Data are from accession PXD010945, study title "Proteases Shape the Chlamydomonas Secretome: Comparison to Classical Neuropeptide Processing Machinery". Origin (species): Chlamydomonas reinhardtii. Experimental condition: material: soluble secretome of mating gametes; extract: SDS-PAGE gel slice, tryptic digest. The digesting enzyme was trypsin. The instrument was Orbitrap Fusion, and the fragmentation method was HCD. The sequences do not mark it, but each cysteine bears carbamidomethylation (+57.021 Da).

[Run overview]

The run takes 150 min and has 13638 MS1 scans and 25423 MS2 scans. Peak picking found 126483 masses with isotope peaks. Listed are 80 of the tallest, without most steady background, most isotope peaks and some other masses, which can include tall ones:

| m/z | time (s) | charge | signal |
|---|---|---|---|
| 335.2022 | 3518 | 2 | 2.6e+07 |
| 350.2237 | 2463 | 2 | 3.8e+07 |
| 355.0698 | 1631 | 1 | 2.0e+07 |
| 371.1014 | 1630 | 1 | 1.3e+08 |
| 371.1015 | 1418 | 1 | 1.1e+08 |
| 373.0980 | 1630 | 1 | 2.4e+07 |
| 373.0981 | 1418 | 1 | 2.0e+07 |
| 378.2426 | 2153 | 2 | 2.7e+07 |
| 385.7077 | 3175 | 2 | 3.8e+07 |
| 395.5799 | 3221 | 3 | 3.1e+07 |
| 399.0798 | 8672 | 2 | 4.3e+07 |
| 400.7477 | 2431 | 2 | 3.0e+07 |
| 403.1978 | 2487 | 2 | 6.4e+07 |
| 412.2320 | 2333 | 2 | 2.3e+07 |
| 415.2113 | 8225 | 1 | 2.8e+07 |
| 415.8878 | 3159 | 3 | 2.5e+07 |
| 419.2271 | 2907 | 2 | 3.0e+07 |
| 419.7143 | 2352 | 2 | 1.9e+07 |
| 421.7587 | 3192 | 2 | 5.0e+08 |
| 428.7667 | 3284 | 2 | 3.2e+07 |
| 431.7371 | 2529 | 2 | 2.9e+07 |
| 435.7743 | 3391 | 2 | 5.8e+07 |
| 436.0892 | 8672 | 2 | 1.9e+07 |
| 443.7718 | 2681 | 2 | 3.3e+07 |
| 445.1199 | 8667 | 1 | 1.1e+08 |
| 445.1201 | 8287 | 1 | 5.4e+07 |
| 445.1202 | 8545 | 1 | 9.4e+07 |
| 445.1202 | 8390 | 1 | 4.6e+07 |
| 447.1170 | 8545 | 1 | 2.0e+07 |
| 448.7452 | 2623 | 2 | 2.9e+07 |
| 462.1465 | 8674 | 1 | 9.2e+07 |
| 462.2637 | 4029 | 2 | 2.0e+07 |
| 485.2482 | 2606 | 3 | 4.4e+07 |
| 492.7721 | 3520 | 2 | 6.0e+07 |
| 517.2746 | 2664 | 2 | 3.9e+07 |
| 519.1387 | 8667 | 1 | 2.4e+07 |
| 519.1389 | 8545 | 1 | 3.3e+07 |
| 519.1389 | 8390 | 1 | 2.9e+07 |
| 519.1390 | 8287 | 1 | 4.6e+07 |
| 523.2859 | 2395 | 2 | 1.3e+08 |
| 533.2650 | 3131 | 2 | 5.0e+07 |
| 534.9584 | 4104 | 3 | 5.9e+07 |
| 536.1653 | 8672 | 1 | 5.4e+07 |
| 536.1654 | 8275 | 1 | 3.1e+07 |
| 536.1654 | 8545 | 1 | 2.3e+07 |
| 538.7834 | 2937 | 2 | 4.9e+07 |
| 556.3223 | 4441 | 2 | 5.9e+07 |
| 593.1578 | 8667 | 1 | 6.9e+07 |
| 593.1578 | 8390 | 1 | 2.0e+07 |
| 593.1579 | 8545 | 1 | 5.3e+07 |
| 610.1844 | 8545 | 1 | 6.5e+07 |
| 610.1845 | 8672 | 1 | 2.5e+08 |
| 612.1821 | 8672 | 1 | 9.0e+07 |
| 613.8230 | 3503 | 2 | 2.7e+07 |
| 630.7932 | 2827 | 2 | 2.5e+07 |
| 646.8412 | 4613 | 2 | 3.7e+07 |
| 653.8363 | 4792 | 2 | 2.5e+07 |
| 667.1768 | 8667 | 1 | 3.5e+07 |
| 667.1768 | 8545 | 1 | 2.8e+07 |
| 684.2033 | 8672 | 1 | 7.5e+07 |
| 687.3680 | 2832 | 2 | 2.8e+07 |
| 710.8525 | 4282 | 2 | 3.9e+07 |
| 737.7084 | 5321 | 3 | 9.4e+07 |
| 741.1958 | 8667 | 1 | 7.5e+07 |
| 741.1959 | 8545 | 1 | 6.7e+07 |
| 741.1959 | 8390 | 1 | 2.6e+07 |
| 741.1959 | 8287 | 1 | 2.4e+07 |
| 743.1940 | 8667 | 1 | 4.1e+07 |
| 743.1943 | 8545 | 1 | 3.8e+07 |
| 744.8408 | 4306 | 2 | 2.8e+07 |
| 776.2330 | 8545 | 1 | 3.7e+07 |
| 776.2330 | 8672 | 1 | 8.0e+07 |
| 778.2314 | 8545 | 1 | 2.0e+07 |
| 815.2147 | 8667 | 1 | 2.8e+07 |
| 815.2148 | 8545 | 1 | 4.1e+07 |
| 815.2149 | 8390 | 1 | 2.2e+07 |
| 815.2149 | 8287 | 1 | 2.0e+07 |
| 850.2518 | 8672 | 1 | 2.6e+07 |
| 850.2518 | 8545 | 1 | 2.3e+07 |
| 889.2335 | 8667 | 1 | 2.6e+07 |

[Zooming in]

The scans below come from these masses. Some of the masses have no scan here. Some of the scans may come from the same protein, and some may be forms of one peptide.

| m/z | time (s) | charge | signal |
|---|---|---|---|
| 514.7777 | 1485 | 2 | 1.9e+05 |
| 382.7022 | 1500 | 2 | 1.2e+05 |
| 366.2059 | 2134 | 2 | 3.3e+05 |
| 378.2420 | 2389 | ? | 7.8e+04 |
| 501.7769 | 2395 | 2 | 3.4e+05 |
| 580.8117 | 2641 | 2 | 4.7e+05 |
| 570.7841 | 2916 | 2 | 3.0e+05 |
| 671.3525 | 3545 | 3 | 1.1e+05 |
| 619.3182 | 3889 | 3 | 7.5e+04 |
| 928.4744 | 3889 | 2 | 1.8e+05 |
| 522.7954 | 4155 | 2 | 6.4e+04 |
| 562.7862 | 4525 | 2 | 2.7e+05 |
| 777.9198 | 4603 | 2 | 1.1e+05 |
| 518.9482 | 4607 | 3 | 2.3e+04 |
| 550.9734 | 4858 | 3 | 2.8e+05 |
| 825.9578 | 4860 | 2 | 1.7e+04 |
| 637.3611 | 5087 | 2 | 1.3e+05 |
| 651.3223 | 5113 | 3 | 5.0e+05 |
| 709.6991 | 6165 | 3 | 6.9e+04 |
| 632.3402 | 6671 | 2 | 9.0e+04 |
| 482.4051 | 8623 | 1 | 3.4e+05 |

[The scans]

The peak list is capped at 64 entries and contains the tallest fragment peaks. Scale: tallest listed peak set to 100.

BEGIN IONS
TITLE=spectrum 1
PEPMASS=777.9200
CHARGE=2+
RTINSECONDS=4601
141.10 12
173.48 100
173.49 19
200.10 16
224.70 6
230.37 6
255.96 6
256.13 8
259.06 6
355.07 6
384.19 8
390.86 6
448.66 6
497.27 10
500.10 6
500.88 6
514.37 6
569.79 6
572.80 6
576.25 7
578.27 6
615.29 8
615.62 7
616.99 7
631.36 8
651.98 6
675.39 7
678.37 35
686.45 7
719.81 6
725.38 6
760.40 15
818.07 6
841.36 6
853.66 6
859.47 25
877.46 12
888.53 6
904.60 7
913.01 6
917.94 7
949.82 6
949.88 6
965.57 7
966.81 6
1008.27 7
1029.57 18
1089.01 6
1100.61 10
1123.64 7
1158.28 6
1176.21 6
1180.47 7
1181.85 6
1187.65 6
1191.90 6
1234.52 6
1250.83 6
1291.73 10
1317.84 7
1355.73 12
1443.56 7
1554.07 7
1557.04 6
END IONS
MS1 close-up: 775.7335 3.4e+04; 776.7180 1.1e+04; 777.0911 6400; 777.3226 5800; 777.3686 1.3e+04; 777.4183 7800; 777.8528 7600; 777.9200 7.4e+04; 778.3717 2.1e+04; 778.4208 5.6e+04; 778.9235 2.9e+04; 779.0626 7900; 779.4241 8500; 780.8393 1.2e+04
Ranked matches:
1. AQPASAGIVEPLM[Oxidation]VR (98%)
Interpreted peaks:
  631.36 y(5)
  760.40 y(6)
  859.47 y(7)
  1029.57 y(9)
  1100.61 y(10)
  1187.65 y(11)
  1355.73 y(13)
  678.37 y(13)++
  200.10 b(2)
  1291.73 y(13)-CH4SO
  256.13 internal PAS
  384.19 internal QPAS
  497.27 internal PASAGI

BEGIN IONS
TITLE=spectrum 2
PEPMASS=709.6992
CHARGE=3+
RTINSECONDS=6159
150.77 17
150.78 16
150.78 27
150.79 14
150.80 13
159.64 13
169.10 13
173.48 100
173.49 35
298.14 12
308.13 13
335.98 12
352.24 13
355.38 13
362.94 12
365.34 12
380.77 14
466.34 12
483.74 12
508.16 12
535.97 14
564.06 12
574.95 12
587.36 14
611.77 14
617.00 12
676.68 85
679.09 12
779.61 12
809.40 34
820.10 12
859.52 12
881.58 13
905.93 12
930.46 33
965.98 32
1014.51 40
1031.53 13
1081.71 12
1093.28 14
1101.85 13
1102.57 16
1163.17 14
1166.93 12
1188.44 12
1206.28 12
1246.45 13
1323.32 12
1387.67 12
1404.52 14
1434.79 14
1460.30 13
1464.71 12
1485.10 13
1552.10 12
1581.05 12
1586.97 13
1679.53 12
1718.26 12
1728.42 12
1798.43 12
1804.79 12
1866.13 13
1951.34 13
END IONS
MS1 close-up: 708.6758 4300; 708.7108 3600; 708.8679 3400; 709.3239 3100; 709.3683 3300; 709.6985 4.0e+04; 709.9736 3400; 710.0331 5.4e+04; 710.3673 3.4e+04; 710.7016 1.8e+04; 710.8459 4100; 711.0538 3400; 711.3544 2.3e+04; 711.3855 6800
Ranked matches:
1. VPAEISDALEAIKDNDEAVK (90%)
Interpreted peaks:
  1031.53 y(9)
  1102.57 y(10)
  809.40 y(15)++
  930.46 y(17)++
  965.98 y(18)++
  1014.51 y(19)++
  676.68 y(19)+++
  905.93 b(17)++

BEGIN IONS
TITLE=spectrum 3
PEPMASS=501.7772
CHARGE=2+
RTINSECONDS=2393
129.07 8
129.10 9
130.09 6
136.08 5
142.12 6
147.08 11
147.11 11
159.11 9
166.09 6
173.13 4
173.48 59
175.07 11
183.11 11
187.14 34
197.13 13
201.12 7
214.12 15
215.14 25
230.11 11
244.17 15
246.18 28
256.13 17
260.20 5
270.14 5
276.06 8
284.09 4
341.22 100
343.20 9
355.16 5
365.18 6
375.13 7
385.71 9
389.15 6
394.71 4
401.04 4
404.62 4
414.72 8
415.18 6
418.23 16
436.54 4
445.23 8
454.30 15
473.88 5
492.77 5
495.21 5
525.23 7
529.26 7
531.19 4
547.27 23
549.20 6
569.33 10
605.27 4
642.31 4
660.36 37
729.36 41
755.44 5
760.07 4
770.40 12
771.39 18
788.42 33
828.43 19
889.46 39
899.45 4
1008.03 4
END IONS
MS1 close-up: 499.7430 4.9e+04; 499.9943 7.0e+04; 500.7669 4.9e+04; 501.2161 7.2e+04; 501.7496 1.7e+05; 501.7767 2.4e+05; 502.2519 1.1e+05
Ranked matches:
1. ITQLEGDVK (99%)
Interpreted peaks:
  147.11 y(1)
  246.18 y(2)
  418.23 y(4)
  547.27 y(5)
  660.36 y(6)
  788.42 y(7)
  394.71 y(7)++
  889.46 y(8)
  445.23 y(8)++
  215.14 b(2)
  343.20 b(3)
  129.10 y(1)-H2O
  130.09 y(1)-NH3
  529.26 y(5)-H2O
  770.40 y(7)-H2O
  771.39 y(7)-NH3
  385.71 y(7)-H2O++
  197.13 b(2)-H2O
  187.14 a(2)
  492.77 parent-H2O++
  415.18 internal LEGD
Likely co-fragmented peptide: SSVCDIPPK (2+), giving b(2) 175.07, y(2) 244.17, y(3) 341.22, y(4) 454.30, b(5) 549.20, y(5) 569.33, y(6) 729.36, y(7) 828.43

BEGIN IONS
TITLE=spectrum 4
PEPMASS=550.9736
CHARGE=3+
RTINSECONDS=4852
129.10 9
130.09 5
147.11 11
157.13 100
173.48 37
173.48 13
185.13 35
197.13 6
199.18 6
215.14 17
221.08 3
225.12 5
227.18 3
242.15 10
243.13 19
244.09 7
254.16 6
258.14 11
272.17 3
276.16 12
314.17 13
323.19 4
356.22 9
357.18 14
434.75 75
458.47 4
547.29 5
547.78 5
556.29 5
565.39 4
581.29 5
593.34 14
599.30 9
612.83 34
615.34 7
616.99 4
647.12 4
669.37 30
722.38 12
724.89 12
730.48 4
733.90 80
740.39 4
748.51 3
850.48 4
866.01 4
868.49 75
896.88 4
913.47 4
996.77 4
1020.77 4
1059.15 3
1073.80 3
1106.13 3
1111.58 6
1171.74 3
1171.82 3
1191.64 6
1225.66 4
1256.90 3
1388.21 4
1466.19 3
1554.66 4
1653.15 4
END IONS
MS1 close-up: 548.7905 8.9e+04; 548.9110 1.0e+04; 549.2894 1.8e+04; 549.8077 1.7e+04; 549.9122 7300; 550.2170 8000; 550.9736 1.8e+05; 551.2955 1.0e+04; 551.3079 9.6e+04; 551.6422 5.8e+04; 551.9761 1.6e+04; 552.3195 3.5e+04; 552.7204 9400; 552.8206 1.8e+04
Ranked matches:
1. AIELLQDPRPLEEK (99%)
Interpreted peaks:
  147.11 y(1)
  276.16 y(2)
  615.34 y(5)
  868.49 y(7)
  434.75 y(7)++
  1111.58 y(9)
  556.29 y(9)++
  612.83 y(10)++
  669.37 y(11)++
  733.90 y(12)++
  185.13 b(2)
  314.17 b(3)
  129.10 y(1)-H2O
  130.09 y(1)-NH3
  258.14 y(2)-H2O
  850.48 y(7)-H2O
  547.29 y(9)-H2O++
  547.78 y(9)-NH3++
  724.89 y(12)-H2O++
  157.13 a(2)
  199.18 internal LL-CO
  215.14 internal IE-CO
  225.12 internal IE-H2O
  227.18 internal LL
  242.15 internal LQ
  243.13 internal IE
  244.09 internal QD
  254.16 internal PR
  356.22 internal IEL
  357.18 internal LQD
  593.34 internal PRPLE
  722.38 internal PRPLEE

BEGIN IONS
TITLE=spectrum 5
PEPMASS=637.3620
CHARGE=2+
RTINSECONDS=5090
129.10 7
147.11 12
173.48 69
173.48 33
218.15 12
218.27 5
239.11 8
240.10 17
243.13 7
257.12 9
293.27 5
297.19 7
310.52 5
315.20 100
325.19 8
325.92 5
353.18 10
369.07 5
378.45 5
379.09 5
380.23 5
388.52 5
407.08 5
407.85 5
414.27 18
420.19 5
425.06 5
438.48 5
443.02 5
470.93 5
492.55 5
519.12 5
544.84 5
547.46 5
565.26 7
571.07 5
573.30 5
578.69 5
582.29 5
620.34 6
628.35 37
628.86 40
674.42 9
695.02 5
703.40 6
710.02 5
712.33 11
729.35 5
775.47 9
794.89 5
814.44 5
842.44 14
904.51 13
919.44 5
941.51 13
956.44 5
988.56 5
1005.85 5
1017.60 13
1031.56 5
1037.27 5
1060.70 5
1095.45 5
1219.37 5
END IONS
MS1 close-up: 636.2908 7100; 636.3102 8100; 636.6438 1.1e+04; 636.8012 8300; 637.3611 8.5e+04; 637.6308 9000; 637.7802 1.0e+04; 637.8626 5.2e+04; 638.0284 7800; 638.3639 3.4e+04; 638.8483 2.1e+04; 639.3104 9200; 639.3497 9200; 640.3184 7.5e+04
Ranked matches:
1. QQLETFLVPAK (99%)
Interpreted peaks:
  147.11 y(1)
  218.15 y(2)
  315.20 y(3)
  414.27 y(4)
  674.42 y(6)
  775.47 y(7)
  904.51 y(8)
  1017.60 y(9)
  257.12 b(2)
  129.10 y(1)-H2O
  297.19 y(3)-H2O
  239.11 b(2)-H2O
  240.10 b(2)-NH3
  353.18 b(3)-NH3
  582.29 b(5)-H2O
  729.35 b(6)-H2O
  842.44 b(7)-H2O
  941.51 b(8)-H2O
  628.35 parent-H2O++
  243.13 internal LE
  628.86 parent-H2O++ isotope

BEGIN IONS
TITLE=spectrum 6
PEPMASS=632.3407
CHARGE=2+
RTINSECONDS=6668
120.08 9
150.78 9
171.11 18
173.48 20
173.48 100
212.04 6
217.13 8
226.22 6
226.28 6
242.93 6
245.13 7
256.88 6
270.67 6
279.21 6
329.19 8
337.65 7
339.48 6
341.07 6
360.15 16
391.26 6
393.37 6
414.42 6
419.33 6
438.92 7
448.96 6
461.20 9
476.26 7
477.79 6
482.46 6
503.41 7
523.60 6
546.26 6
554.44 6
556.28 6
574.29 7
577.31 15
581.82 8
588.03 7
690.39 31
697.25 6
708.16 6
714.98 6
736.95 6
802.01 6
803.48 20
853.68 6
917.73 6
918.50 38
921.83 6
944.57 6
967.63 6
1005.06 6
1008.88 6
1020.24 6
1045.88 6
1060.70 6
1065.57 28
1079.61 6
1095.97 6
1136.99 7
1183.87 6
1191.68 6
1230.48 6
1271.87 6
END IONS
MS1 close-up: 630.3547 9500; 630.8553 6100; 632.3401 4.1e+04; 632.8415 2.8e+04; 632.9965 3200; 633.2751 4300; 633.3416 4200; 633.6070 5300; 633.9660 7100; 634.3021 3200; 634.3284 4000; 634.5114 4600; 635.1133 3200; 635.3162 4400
Ranked matches:
1. TPFDILTFGPR (99%)
Interpreted peaks:
  329.19 y(3)
  476.26 y(4)
  577.31 y(5)
  690.39 y(6)
  803.48 y(7)
  918.50 y(8)
  1065.57 y(9)
  581.82 y(10)++
  461.20 b(4)
  574.29 b(5)
  556.28 b(5)-H2O
  171.11 a(2)
  360.15 internal PFD
  120.08 imm F

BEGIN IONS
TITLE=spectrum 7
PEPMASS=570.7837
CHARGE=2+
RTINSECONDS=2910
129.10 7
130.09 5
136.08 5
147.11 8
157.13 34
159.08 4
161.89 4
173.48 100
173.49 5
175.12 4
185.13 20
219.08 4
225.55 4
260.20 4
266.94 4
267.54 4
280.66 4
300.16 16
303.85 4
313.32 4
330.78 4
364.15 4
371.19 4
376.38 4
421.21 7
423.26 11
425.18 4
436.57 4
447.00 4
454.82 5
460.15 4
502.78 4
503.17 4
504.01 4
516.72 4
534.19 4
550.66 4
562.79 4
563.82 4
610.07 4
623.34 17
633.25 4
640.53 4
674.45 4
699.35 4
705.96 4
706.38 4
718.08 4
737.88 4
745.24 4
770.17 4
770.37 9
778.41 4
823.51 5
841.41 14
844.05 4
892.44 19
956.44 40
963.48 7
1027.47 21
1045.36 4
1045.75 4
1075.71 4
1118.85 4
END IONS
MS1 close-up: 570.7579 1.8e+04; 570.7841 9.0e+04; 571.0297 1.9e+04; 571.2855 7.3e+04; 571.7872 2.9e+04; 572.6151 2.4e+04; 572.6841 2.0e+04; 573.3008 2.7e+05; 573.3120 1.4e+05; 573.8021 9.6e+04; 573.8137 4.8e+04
Ranked matches:
1. LADAM[Oxidation]AEYIK (99%)
Interpreted peaks:
  147.11 y(1)
  260.20 y(2)
  423.26 y(3)
  623.34 y(5)
  770.37 y(6)
  841.41 y(7)
  421.21 y(7)++
  956.44 y(8)
  1027.47 y(9)
  185.13 b(2)
  300.16 b(3)
  371.19 b(4)
  129.10 y(1)-H2O
  130.09 y(1)-NH3
  706.38 y(6)-CH4SO
  892.44 y(8)-CH4SO
  963.48 y(9)-CH4SO
  157.13 a(2)
  219.08 internal AM[Oxidation]
  364.15 internal AEY
  136.08 imm Y

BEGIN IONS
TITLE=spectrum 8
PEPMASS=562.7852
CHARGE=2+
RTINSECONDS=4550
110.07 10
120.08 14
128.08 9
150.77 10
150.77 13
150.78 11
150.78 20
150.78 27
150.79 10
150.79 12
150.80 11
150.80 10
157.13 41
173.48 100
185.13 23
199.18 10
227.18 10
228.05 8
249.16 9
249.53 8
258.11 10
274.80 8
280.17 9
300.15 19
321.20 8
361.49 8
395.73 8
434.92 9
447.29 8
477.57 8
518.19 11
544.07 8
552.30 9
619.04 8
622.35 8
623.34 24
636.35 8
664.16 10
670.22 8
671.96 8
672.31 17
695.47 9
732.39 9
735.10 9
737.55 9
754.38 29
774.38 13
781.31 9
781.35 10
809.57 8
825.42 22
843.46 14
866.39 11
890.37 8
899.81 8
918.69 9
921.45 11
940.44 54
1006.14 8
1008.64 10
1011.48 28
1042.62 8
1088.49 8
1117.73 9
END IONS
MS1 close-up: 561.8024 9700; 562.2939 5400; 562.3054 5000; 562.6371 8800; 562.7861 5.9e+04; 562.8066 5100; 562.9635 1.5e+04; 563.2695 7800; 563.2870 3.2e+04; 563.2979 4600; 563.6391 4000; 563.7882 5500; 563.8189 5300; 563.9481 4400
Relative to scan 7, the neutral mass is about 16.00 Da lighter. Shared peaks include that scan's b(2), b(3) and y(5). Shifted by that mass: that scan's y(6) to 754.38, y(7) to 825.42, y(8) to 940.44, y(9) to 1011.48.
Ranked matches:
1. LADAMAEYIK (99%)
Interpreted peaks:
  552.30 y(4)
  623.34 y(5)
  754.38 y(6)
  825.42 y(7)
  940.44 y(8)
  1011.48 y(9)
  185.13 b(2)
  300.15 b(3)
  157.13 a(2)
  258.11 internal ADA

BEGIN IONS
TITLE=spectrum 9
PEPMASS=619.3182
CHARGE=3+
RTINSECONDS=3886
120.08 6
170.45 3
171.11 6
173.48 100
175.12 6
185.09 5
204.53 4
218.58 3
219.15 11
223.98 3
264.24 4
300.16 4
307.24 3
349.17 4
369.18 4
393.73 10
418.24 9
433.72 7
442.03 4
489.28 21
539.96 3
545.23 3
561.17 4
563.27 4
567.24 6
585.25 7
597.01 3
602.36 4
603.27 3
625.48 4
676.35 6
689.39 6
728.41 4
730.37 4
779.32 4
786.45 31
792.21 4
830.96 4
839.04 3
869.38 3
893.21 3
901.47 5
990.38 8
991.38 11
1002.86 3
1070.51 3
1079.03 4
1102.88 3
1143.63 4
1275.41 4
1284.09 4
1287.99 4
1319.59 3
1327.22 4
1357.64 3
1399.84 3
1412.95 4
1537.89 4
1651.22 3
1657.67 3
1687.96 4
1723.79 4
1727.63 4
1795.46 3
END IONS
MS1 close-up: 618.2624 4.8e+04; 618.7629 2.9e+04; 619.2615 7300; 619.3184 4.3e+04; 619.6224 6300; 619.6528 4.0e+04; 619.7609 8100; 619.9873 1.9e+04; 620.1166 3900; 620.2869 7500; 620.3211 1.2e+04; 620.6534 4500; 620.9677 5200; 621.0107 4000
Ranked matches:
1. VAEVSPATEADPSIAAATR (99%)
Interpreted peaks:
  175.12 y(1)
  418.24 y(4)
  489.28 y(5)
  602.36 y(6)
  689.39 y(7)
  786.45 y(8)
  393.73 y(8)++
  901.47 y(9)
  171.11 b(2)
  300.16 b(3)
  1070.51 b(11)
  585.25 internal PATEAD

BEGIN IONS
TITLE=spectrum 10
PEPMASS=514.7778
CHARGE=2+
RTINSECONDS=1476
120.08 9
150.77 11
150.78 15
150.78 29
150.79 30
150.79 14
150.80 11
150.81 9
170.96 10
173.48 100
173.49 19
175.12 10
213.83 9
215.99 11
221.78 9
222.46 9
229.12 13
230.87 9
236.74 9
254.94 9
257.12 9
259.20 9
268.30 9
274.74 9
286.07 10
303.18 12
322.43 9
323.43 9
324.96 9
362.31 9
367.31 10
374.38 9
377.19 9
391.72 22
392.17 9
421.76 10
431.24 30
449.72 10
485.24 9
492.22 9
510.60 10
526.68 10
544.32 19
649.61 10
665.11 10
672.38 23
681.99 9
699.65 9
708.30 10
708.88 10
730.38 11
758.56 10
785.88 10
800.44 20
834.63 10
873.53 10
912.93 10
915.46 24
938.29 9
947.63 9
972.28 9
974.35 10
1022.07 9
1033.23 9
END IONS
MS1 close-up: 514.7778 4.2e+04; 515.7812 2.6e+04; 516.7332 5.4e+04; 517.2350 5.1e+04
Ranked matches:
1. LDQQLQQR (99%)
Interpreted peaks:
  175.12 y(1)
  303.18 y(2)
  431.24 y(3)
  544.32 y(4)
  672.38 y(5)
  800.44 y(6)
  915.46 y(7)
  229.12 b(2)
  485.24 b(4)
  449.72 y(7)-NH3++

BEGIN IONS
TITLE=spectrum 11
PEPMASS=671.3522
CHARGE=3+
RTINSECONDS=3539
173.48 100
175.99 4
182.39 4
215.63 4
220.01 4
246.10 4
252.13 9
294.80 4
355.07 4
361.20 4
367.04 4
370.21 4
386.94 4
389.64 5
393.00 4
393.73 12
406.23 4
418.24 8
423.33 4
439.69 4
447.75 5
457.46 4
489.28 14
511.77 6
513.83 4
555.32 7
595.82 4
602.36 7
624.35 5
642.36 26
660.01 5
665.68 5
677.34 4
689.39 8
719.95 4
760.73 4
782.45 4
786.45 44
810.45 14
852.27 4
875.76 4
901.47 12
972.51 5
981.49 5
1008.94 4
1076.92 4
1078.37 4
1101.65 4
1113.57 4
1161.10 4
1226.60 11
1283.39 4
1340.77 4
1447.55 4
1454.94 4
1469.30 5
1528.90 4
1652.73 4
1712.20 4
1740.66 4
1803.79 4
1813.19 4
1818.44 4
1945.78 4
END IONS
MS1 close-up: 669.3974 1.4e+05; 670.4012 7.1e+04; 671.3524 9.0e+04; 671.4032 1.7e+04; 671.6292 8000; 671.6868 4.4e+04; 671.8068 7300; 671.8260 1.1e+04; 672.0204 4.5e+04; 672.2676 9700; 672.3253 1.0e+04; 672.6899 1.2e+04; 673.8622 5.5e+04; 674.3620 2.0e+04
Relative to scan 9, this peptide measures about 156.10 Da heavier. Shared peaks include that scan's y(4), y(5), y(6), y(7), y(8), y(8)++ and y(9). Moved by the same mass: that scan's b(11) to 1226.60 (b(12) here).
Ranked matches:
1. RVAEVSPATEADPSIAAATR (99%)
Interpreted peaks:
  418.24 y(4)
  489.28 y(5)
  602.36 y(6)
  689.39 y(7)
  786.45 y(8)
  393.73 y(8)++
  901.47 y(9)
  972.51 y(10)
  555.32 b(5)
  642.36 b(6)
  370.21 b(7)++
  810.45 b(8)
  1226.60 b(12)
  624.35 b(6)-H2O
  361.20 b(7)-H2O++
  511.77 b(10)-H2O++
  782.45 a(8)
  665.68 parent-NH3+++

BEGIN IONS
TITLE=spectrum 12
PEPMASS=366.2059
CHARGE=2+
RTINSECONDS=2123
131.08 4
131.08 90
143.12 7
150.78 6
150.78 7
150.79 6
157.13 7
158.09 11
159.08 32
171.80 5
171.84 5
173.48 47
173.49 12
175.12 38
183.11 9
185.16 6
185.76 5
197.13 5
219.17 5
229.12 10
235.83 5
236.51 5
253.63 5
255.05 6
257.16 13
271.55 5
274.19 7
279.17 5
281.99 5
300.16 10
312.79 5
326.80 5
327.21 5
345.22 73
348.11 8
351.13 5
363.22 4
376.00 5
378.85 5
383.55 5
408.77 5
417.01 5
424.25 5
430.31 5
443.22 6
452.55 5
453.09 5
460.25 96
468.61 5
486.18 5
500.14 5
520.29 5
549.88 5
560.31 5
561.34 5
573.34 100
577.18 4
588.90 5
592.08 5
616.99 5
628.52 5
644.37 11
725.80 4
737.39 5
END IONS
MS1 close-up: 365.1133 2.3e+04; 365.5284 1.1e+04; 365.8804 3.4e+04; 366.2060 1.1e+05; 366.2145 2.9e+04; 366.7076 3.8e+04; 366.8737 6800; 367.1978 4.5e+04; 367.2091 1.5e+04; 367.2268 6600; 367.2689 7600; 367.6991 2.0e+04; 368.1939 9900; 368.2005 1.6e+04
Ranked matches:
1. SALDAVR (98%)
Interpreted peaks:
  175.12 y(1)
  274.19 y(2)
  345.22 y(3)
  460.25 y(4)
  573.34 y(5)
  644.37 y(6)
  159.08 b(2)
  158.09 y(1)-NH3
  257.16 y(2)-NH3
  327.21 y(3)-H2O
  443.22 y(4)-NH3
  131.08 a(2)
  229.12 internal LD
  300.16 internal ALD

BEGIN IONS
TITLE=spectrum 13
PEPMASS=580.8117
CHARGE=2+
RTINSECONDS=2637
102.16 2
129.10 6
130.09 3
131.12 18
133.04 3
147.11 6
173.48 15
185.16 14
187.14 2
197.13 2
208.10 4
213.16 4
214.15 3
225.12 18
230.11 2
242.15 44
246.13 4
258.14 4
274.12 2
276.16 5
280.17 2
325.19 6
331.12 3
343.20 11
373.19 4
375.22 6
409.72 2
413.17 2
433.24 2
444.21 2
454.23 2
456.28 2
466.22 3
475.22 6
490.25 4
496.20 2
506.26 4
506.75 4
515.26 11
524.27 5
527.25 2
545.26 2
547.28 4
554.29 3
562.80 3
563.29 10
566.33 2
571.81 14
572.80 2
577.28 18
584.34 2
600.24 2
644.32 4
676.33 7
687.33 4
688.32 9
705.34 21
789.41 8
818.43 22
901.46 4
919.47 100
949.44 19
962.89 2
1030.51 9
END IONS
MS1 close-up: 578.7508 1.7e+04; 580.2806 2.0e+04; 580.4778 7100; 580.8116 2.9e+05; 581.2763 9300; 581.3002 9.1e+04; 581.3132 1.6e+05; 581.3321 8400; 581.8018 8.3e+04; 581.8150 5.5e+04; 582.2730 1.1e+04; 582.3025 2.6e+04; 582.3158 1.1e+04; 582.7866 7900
Ranked matches:
1. LQTLQSDVEK (99%)
Interpreted peaks:
  147.11 y(1)
  276.16 y(2)
  375.22 y(3)
  490.25 y(4)
  577.28 y(5)
  705.34 y(6)
  818.43 y(7)
  409.72 y(7)++
  919.47 y(8)
  524.27 y(9)++
  242.15 b(2)
  343.20 b(3)
  456.28 b(4)
  584.34 b(5)
  129.10 y(1)-H2O
  130.09 y(1)-NH3
  258.14 y(2)-H2O
  687.33 y(6)-H2O
  688.32 y(6)-NH3
  901.46 y(8)-H2O
  1030.51 y(9)-NH3
  515.26 y(9)-H2O++
  225.12 b(2)-NH3
  325.19 b(3)-H2O
  566.33 b(5)-H2O
  214.15 a(2)
  571.81 parent-H2O++
  230.11 internal QT
  331.12 internal QSD
  444.21 internal LQSD

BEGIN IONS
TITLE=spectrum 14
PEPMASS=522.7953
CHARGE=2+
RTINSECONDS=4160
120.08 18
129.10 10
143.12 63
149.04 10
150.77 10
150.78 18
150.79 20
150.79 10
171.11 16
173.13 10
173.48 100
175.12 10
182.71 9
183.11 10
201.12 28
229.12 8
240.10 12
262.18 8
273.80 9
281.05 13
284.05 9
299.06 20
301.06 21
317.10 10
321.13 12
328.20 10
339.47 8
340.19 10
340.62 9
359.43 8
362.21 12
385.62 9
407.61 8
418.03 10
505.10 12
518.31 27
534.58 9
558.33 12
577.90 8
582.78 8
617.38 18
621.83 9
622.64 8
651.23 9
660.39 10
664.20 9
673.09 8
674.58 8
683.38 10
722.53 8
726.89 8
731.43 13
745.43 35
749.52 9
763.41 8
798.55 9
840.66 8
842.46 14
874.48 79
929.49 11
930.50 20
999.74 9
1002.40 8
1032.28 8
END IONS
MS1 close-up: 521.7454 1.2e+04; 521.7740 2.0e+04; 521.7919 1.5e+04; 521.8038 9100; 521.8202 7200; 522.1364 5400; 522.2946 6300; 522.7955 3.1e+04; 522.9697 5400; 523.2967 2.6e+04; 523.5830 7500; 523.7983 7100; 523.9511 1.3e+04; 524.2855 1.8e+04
Ranked matches:
1. AVEQVRPVF (99%)
Interpreted peaks:
  362.21 y(3)
  518.31 y(4)
  617.38 y(5)
  745.43 y(6)
  874.48 y(7)
  171.11 b(2)
  683.38 b(6)
  763.41 b(7)-NH3
  143.12 a(2)
  120.08 imm F

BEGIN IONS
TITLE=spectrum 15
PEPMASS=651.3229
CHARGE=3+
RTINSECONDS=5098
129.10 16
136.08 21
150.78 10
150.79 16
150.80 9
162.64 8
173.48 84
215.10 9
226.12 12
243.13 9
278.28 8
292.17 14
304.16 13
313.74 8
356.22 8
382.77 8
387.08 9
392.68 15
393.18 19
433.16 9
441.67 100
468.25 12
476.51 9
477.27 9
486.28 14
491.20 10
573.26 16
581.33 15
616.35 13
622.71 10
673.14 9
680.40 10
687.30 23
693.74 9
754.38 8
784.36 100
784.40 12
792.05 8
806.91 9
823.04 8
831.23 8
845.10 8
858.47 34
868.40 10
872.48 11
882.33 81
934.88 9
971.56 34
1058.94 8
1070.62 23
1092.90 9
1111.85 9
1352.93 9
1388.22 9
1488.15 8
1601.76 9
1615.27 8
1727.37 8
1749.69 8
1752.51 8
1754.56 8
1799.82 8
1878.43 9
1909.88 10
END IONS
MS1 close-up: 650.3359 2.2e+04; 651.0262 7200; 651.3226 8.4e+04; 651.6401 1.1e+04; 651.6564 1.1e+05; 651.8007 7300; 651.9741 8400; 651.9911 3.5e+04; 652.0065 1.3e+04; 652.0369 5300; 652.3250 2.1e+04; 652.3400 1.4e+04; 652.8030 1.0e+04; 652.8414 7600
Ranked matches:
1. YLLDCGCVFVGHDLRK (60%)
Interpreted peaks:
  971.56 y(8)
  486.28 y(8)++
  1070.62 y(9)
  882.33 b(7)
  129.10 y(1)-H2O
  477.27 y(8)-H2O++
  136.08 imm Y

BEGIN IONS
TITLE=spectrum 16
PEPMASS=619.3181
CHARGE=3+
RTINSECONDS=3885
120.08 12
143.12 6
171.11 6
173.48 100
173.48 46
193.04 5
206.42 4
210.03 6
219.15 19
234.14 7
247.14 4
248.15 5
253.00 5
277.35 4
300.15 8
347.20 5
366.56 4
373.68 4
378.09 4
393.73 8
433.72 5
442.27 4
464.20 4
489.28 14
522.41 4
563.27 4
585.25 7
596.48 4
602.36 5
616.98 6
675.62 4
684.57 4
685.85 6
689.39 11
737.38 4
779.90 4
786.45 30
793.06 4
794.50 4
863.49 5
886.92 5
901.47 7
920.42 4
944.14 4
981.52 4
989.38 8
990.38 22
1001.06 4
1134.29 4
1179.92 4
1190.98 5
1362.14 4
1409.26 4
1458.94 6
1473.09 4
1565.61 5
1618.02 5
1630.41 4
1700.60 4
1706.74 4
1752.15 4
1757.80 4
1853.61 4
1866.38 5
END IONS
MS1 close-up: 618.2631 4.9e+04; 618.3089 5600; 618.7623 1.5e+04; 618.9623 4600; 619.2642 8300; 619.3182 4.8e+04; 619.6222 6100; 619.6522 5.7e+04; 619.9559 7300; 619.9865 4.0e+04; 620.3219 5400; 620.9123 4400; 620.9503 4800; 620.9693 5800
Same precursor as scan 9 and at about the same time. Shared peaks include that scan's b(2), b(3), y(5), y(6), y(7), y(8), y(8)++ and y(9).
Ranked matches:
1. VAEVSPATEADPSIAAATR (99%)
Interpreted peaks:
  347.20 y(3)
  489.28 y(5)
  602.36 y(6)
  689.39 y(7)
  786.45 y(8)
  393.73 y(8)++
  901.47 y(9)
  685.85 y(14)++
  171.11 b(2)
  300.15 b(3)
  737.38 b(8)-H2O
  143.12 a(2)
  585.25 internal PATEAD

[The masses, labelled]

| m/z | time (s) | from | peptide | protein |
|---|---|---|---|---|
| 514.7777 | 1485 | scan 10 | LDQQLQQR | IDA4 |
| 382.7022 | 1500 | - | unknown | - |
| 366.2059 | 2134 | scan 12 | SALDAVR | Uncharacterized protein (A8J311) |
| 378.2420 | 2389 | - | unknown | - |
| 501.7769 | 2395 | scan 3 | ITQLEGDVK | IDA4 |
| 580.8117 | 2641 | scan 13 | LQTLQSDVEK | Uncharacterized protein (A8J311) |
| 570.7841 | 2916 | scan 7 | LADAM[Oxidation]AEYIK | Uroporphyrinogen decarboxylase (A0A2K3E068) |
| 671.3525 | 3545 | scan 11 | RVAEVSPATEADPSIAAATR | Uncharacterized protein (A8J311) |
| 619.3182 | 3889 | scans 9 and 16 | VAEVSPATEADPSIAAATR | Uncharacterized protein (A8J311) |
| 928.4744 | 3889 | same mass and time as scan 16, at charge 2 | VAEVSPATEADPSIAAATR | Uncharacterized protein (A8J311) |
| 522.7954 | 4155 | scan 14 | AVEQVRPVF | methylenetetrahydrofolate reductase (NADH) (A0A2K3DA10) |
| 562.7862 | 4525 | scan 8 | LADAMAEYIK | Uroporphyrinogen decarboxylase (A0A2K3E068) |
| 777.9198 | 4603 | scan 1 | AQPASAGIVEPLM[Oxidation]VR | Uroporphyrinogen decarboxylase (A0A2K3E068) |
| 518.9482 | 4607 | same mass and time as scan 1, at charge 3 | AQPASAGIVEPLM[Oxidation]VR | Uroporphyrinogen decarboxylase (A0A2K3E068) |
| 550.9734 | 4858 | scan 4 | AIELLQDPRPLEEK | Uncharacterized protein (A8J311) |
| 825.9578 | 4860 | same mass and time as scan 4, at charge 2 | AIELLQDPRPLEEK | Uncharacterized protein (A8J311) |
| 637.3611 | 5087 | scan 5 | QQLETFLVPAK | IDA4 |
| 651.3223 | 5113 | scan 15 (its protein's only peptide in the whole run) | YLLDCGCVFVGHDLRK (uncertain) | Exonuclease domain-containing protein (A0A2K3DR70), if the peptide is right (rests on one peptide) |
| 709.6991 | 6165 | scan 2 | VPAEISDALEAIKDNDEAVK | methylenetetrahydrofolate reductase (NADH) (A0A2K3DA10) |
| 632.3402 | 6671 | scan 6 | TPFDILTFGPR | Uncharacterized protein (A8J311) |
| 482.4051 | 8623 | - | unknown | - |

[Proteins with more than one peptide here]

- Scans 1, 7 and 8: 2 peptides of Uroporphyrinogen decarboxylase (CHLRE_02g076300v5, A0A2K3E068). These scans cover residues 35-49 and 222-231 of its 344 residues.
- Scans 2 and 14: 2 peptides of methylenetetrahydrofolate reductase (NADH) (CHLRE_10g433600v5, A0A2K3DA10). These scans cover residues 241-260 and 325-333 of its 600 residues.
- Scans 3, 5 and 10: 3 peptides of 28 kDa inner dynein arm light chain, axonemal (IDA4, Q39604). These scans cover residues 90-97, 177-185 and 232-242 of its 253 residues.
- Scans 4, 6, 9, 11, 12, 13 and 16: 6 peptides of Uncharacterized protein (CHLRE_03g145507v5, A8J311). These scans cover residues 44-54, 67-90, 193-199 and 224-243 of its 261 residues.